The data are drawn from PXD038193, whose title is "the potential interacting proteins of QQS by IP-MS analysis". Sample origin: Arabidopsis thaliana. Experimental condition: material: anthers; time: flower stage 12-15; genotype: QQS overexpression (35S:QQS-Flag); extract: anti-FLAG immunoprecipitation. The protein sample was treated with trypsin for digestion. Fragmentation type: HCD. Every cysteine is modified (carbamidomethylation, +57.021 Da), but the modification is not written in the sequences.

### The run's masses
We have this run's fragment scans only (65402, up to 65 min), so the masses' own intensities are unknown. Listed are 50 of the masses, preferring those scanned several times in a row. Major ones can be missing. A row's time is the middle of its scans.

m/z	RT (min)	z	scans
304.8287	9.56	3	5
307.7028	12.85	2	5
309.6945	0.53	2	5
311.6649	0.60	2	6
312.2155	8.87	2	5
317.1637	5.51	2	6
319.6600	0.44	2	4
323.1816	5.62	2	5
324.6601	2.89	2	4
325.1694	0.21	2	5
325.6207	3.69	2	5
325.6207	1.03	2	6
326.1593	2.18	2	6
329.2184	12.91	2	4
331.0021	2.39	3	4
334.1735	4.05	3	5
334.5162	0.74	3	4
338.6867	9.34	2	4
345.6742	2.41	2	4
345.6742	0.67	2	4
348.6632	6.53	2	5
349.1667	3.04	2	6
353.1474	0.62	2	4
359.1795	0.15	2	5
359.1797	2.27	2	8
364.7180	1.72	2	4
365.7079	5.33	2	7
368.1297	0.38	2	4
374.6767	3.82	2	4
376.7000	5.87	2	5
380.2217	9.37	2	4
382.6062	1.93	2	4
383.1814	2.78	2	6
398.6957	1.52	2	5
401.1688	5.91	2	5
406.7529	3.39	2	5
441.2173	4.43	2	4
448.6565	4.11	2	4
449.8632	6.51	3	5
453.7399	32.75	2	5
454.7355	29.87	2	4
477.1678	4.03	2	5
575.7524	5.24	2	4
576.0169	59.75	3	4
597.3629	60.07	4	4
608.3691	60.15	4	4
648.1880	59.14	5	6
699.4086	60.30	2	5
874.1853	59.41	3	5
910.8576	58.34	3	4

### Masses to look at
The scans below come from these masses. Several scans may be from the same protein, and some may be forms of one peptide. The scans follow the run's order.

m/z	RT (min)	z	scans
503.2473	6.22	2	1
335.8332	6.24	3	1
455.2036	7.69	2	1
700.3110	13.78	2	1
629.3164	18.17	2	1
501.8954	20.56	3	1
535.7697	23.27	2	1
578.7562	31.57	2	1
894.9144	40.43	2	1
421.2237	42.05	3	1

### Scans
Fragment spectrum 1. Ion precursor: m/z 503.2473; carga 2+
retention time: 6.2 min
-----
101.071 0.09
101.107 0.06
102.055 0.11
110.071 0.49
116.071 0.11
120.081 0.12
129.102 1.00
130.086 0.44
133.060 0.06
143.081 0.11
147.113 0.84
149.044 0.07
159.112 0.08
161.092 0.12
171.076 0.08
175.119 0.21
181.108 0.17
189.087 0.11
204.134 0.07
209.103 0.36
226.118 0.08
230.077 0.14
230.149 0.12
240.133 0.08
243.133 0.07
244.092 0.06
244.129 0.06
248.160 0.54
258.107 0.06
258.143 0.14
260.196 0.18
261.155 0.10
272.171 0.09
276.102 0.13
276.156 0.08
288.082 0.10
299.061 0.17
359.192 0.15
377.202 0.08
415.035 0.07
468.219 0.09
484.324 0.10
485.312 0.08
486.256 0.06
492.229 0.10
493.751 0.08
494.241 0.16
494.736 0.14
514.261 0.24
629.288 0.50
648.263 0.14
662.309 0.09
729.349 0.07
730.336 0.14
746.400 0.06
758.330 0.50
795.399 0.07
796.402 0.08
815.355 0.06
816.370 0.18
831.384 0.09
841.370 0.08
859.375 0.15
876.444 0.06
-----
ID: REIDDETK
ID confidence: 99%
Source protein: Bet v I/Major latex protein domain-containing protein (At4g23680, A0A178V4S8)
Fragment assignments:
ion	m/z
y(1)	147.113
y(2)	248.160
y(3)	377.202
y(4)	492.229
b(4)	514.261
b(5)	629.288
b(6)	758.330
b(7)	859.375
y(1)-H2O	129.102
y(1)-NH3	130.086
y(2)-H2O	230.149
y(3)-H2O	359.192
b(7)-H2O	841.370
a(6)	730.336
a(7)	831.384
precursor-H2O^2+	494.241
precursor-NH3^2+	494.736
immonium K	101.107
immonium E	102.055

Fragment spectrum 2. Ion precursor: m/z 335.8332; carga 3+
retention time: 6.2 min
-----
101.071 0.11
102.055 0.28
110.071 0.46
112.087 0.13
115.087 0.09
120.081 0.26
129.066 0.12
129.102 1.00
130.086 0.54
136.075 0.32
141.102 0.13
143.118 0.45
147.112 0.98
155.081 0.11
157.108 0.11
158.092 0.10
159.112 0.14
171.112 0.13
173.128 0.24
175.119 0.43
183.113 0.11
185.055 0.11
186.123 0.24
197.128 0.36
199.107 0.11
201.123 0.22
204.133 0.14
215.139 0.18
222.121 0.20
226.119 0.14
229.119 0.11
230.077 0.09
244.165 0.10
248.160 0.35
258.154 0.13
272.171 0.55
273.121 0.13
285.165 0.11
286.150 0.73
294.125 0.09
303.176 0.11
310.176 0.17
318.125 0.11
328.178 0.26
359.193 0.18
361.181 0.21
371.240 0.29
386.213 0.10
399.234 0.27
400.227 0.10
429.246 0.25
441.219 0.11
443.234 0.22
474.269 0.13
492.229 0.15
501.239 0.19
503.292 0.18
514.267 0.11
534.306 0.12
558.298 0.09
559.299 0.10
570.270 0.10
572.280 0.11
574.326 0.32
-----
The same neutral mass as scan 1, in a different charge state and at about the same time. The peaks in common include scan 1's y(1), y(2) and y(4).
ID: REIDDETK
ID confidence: 99%
Source protein: Bet v I/Major latex protein domain-containing protein (At4g23680, A0A178V4S8)
Fragment assignments:
ion	m/z
y(1)	147.112
y(2)	248.160
y(4)	492.229
b(2)	286.150
b(3)	399.234
y(1)-H2O	129.102
y(1)-NH3	130.086
y(3)-H2O	359.193
a(2)	258.154
a(3)	371.240
immonium E	102.055
immonium R-NH3	112.087

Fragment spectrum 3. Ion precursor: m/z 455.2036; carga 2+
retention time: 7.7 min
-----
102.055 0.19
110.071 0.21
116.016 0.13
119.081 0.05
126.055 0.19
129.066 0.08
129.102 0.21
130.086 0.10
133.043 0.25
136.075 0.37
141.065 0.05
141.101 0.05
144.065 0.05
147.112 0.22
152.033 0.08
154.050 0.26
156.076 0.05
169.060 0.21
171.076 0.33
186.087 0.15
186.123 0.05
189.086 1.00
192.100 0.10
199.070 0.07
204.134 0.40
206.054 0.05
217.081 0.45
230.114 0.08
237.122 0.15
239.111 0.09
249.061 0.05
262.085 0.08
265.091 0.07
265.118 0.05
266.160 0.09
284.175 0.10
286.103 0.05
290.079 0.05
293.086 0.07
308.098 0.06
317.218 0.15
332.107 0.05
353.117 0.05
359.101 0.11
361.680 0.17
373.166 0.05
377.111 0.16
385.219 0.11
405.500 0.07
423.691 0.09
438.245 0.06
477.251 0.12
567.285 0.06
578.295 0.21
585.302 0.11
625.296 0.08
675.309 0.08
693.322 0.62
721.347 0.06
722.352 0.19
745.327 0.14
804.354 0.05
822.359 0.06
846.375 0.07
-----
ID: SEDTCIGK
ID confidence: 99%
Source protein: Bet v I/Major latex protein domain-containing protein (At4g23680, A0A178V4S8)
Fragment assignments:
ion	m/z
y(1)	147.112
y(2)	204.134
y(3)	317.218
y(4)	477.251
y(5)	578.295
y(6)	693.322
y(7)	822.359
b(2)	217.081
b(3)	332.107
y(1)-H2O	129.102
y(1)-NH3	130.086
y(2)-H2O	186.123
y(6)-H2O	675.309
y(7)-H2O	804.354
b(2)-H2O	199.070
a(2)	189.086
internal-DTC-H2O	359.101
internal-DTC	377.111
immonium E	102.055
immonium C(cam)	133.043

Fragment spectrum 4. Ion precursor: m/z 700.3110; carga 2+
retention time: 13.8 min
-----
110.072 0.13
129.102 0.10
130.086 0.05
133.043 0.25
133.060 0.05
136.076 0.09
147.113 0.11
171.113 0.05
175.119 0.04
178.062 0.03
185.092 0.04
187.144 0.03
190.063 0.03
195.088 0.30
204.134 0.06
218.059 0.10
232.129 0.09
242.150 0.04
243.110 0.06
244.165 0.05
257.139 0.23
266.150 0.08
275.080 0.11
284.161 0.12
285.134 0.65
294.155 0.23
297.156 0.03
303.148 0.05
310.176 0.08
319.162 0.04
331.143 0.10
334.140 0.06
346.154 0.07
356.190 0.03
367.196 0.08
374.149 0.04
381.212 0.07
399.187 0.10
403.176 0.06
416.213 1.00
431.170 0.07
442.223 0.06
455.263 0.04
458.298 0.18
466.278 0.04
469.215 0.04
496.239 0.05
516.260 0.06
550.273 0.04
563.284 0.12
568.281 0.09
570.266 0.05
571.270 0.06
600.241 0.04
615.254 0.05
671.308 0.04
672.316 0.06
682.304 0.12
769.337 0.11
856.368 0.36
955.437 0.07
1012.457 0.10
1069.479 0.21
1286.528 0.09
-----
ID: IGCGGVSSGEDAYK
ID confidence: 99%
Source protein: Dihydroorotate dehydrogenase (quinone), mitochondrial (PYRD, P32746)
Fragment assignments:
ion	m/z
y(1)	147.113
y(2)	310.176
y(3)	381.212
y(4)	496.239
y(6)	682.304
y(7)	769.337
y(8)	856.368
y(9)	955.437
y(10)	1012.457
y(11)	1069.479
y(12)^2+	615.254
y(13)	1286.528
b(2)	171.113
b(3)	331.143
y(1)-H2O	129.102
y(1)-NH3	130.086
y(9)-H2O^2+	469.215
a(3)	303.148
internal-GCG	275.080
internal-CGGV	374.149
immonium C(cam)	133.043
immonium Y	136.076

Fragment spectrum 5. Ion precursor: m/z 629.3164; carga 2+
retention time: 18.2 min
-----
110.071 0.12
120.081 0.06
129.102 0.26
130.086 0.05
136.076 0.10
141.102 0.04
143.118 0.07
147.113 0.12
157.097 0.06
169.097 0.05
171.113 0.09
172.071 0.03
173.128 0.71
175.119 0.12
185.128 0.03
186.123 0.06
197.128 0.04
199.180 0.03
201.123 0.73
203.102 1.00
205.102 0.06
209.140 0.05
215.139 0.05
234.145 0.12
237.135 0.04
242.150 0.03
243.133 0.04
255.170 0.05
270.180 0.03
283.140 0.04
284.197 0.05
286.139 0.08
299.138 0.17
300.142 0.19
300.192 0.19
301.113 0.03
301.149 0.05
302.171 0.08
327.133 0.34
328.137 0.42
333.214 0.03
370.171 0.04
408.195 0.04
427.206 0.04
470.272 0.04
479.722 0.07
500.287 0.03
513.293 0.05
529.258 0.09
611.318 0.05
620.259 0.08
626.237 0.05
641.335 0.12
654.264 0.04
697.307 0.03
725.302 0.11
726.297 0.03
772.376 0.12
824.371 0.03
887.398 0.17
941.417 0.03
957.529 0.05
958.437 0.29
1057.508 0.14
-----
ID: SLVADMGNHVSK
ID confidence: 99%
Source protein: Bet v I/Major latex protein domain-containing protein (At4g23680, A0A178V4S8)
Fragment assignments:
ion	m/z
y(1)	147.113
y(2)	234.145
y(3)	333.214
y(4)	470.272
y(6)	641.335
y(7)	772.376
y(8)	887.398
y(9)	958.437
y(9)^2+	479.722
y(10)	1057.508
y(10)^2+	529.258
b(2)	201.123
b(3)	300.192
y(1)-H2O	129.102
y(1)-NH3	130.086
y(9)-NH3	941.417
a(2)	173.128
internal-VA-CO	143.118
internal-VA	171.113
internal-GN	172.071
internal-HV-CO	209.140
internal-HV	237.135
internal-LVA	284.197
internal-VAD	286.139
internal-GNHV	408.195
immonium H	110.071

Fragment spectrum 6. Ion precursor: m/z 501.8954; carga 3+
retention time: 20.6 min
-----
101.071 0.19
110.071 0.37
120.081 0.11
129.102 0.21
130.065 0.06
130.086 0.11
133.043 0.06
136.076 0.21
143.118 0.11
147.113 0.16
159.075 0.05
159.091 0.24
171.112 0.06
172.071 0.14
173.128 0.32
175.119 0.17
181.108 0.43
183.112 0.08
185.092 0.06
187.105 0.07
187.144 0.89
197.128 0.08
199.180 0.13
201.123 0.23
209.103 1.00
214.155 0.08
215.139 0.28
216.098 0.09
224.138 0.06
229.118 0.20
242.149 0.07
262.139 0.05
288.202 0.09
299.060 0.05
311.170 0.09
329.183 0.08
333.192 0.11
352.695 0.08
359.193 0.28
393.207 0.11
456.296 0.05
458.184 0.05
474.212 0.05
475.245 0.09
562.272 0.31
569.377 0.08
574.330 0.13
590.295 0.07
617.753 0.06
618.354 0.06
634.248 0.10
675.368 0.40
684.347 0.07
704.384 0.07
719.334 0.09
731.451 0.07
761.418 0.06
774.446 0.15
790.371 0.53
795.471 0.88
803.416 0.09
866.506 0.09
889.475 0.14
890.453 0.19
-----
ID: VAVHGGYWCDPDK
ID confidence: 99%
Source protein: Probable sarcosine oxidase (At2g24580, Q9SJA7)
Fragment assignments:
ion	m/z
y(1)	147.113
y(2)	262.139
y(3)	359.193
y(4)	474.212
y(5)	634.248
y(10)^2+	617.753
b(2)	171.112
b(7)	684.347
y(1)-H2O	129.102
y(1)-NH3	130.086
a(2)	143.118
immonium H	110.071
immonium C(cam)	133.043
immonium Y	136.076
immonium W	159.091

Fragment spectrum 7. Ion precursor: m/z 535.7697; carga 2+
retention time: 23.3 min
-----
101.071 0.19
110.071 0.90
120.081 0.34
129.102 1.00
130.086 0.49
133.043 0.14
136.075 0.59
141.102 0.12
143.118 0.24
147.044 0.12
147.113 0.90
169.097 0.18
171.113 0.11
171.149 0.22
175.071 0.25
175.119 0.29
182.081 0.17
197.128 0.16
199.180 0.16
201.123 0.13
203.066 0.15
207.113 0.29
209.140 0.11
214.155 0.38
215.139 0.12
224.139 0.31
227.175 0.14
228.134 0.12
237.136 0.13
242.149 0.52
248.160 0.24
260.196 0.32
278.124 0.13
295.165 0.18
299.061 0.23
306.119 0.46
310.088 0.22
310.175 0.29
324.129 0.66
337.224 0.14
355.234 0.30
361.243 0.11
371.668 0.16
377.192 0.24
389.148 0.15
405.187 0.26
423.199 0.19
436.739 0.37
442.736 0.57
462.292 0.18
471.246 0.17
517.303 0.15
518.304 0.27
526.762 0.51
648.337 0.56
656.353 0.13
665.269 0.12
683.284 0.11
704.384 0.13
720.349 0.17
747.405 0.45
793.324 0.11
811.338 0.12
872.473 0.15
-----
ID: EGHVMEQLK
ID confidence: 99%
Source protein: Bet v I/Major latex protein domain-containing protein (At4g23680, A0A178V4S8) (or a close relative)
Fragment assignments:
ion	m/z
y(1)	147.113
y(2)	260.196
y(4)	517.303
y(5)	648.337
y(6)	747.405
y(7)^2+	442.736
y(8)^2+	471.246
b(3)	324.129
b(4)	423.199
b(6)	683.284
b(7)	811.338
y(1)-H2O	129.102
y(1)-NH3	130.086
b(3)-H2O	306.119
b(4)-H2O	405.187
b(6)-H2O	665.269
b(7)-H2O	793.324
precursor-H2O^2+	526.762
internal-HV-CO	209.140
internal-QL-CO	214.155
internal-HV	237.136
internal-QL	242.149
internal-MEQ	389.148
immonium Q	101.071
immonium H	110.071

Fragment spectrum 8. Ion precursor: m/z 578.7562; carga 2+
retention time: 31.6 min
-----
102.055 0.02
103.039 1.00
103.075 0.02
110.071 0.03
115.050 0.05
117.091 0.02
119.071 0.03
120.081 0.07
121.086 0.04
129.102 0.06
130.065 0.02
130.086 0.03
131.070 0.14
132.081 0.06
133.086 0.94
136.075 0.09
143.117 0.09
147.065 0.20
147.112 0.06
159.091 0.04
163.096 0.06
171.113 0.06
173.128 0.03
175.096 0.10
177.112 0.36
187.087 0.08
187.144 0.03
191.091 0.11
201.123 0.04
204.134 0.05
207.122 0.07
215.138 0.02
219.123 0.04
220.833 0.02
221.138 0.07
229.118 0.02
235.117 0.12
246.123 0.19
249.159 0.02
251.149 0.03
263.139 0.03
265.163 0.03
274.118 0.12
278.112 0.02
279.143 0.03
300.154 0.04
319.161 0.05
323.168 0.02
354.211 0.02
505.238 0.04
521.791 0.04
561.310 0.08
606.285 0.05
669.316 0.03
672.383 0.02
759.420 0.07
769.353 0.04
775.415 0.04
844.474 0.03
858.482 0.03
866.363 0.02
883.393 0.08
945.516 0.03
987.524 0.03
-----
ID: SWNYTWDGK
ID confidence: 99%
Source protein: Bet v I/Major latex protein domain-containing protein (At4g23680, A0A178V4S8)
Fragment assignments:
ion	m/z
y(1)	147.112
y(2)	204.134
y(3)	319.161
y(4)	505.238
y(5)	606.285
y(6)	769.353
y(7)	883.393
b(2)	274.118
y(1)-H2O	129.102
y(1)-NH3	130.086
y(7)-NH3	866.363
a(2)	246.123
immonium Y	136.075
immonium W	159.091

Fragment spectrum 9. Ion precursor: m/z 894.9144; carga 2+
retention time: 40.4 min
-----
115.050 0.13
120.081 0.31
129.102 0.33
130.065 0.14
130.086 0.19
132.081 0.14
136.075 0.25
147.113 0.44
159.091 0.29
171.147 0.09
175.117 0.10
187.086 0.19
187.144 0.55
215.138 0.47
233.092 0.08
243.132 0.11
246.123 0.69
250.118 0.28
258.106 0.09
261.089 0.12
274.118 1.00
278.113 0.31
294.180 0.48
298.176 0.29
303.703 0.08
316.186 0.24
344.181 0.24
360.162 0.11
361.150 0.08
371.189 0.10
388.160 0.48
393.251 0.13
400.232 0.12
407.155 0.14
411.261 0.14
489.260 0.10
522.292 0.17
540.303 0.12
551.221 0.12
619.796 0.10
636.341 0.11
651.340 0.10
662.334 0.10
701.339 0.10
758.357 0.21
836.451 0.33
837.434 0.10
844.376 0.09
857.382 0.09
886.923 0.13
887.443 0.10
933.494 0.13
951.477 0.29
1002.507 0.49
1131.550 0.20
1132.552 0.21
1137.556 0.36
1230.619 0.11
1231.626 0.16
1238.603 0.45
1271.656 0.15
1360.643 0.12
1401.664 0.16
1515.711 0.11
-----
Against scan 8, this peptide measures about 632.32 Da heavier. Shared peaks include scan 8's b(2) and y(1). Shifted by that mass: scan 8's y(2) to 836.451 (y(7) here), y(3) to 951.477 (y(8) here), y(4) to 1137.556 (y(9) here), y(5) to 1238.603 (y(10) here), y(6) to 1401.664 (y(11) here).
ID: SWNYTWDGKEEVFK
ID confidence: 99%
Source protein: Bet v I/Major latex protein domain-containing protein (At4g23680, A0A178V4S8)
Fragment assignments:
ion	m/z
y(1)	147.113
y(2)	294.180
y(3)	393.251
y(4)	522.292
y(5)	651.340
y(7)	836.451
y(8)	951.477
y(9)	1137.556
y(10)	1238.603
y(11)	1401.664
y(11)^2+	701.339
y(12)	1515.711
y(12)^2+	758.357
b(2)	274.118
b(3)	388.160
b(4)	551.221
y(1)-H2O	129.102
y(1)-NH3	130.086
a(2)	246.123
a(3)	360.162
internal-NY-CO	250.118
internal-NY	278.113
immonium F	120.081
immonium Y	136.075
immonium W	159.091

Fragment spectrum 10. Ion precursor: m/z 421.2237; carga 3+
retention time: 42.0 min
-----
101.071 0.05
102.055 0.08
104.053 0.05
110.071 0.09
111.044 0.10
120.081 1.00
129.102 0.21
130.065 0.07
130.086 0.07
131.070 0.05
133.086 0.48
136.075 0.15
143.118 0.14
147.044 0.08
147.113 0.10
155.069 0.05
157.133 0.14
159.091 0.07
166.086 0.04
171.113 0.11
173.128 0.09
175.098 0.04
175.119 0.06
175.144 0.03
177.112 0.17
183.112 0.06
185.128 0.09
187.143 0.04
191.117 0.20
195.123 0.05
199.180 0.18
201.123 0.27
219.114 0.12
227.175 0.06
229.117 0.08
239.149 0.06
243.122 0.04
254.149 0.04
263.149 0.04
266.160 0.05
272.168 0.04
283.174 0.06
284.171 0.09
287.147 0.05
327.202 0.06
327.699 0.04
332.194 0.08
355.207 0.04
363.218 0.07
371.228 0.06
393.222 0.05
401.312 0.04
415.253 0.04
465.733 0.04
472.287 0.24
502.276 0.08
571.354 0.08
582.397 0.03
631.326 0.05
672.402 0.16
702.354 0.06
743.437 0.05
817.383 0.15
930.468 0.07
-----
ID: FALLDAEFAHK
ID confidence: 99%
Source protein: Dihydroorotate dehydrogenase (quinone), mitochondrial (PYRD, P32746)
Fragment assignments:
ion	m/z
y(1)	147.113
y(2)	284.171
y(3)	355.207
y(4)	502.276
y(5)	631.326
y(6)	702.354
y(7)	817.383
y(8)	930.468
y(8)^2+	465.733
b(2)	219.114
b(3)	332.194
y(1)-H2O	129.102
y(1)-NH3	130.086
y(2)-H2O	266.160
a(2)	191.117
immonium E	102.055
immonium H	110.071
immonium F	120.081

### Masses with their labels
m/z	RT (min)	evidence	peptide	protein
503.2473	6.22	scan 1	REIDDETK	Bet v I/Major latex protein domain-containing protein (A0A178V4S8)
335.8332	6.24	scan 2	REIDDETK	Bet v I/Major latex protein domain-containing protein (A0A178V4S8)
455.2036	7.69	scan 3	SEDTCIGK	Bet v I/Major latex protein domain-containing protein (A0A178V4S8)
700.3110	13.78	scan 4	IGCGGVSSGEDAYK	PYRD
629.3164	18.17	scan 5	SLVADMGNHVSK	Bet v I/Major latex protein domain-containing protein (A0A178V4S8)
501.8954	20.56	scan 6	VAVHGGYWCDPDK	At2g24580
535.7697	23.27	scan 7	EGHVMEQLK	Bet v I/Major latex protein domain-containing protein (A0A178V4S8) (or a close relative)
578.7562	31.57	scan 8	SWNYTWDGK	Bet v I/Major latex protein domain-containing protein (A0A178V4S8)
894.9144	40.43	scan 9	SWNYTWDGKEEVFK	Bet v I/Major latex protein domain-containing protein (A0A178V4S8)
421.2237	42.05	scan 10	FALLDAEFAHK	PYRD

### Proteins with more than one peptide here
- Scans 1, 2, 3, 5, 7, 8 and 9: 6 peptides of Bet v I/Major latex protein domain-containing protein (At4g23680, A0A178V4S8). These scans cover residues 57-70, 73-80, 88-96, 108-115 and 139-150 of its 151 residues. 1 of the peptides could also come from a close relative.
- Scans 4 and 10: 2 peptides of Dihydroorotate dehydrogenase (quinone), mitochondrial (PYRD, P32746). These scans cover residues 92-102 and 396-409 of its 460 residues.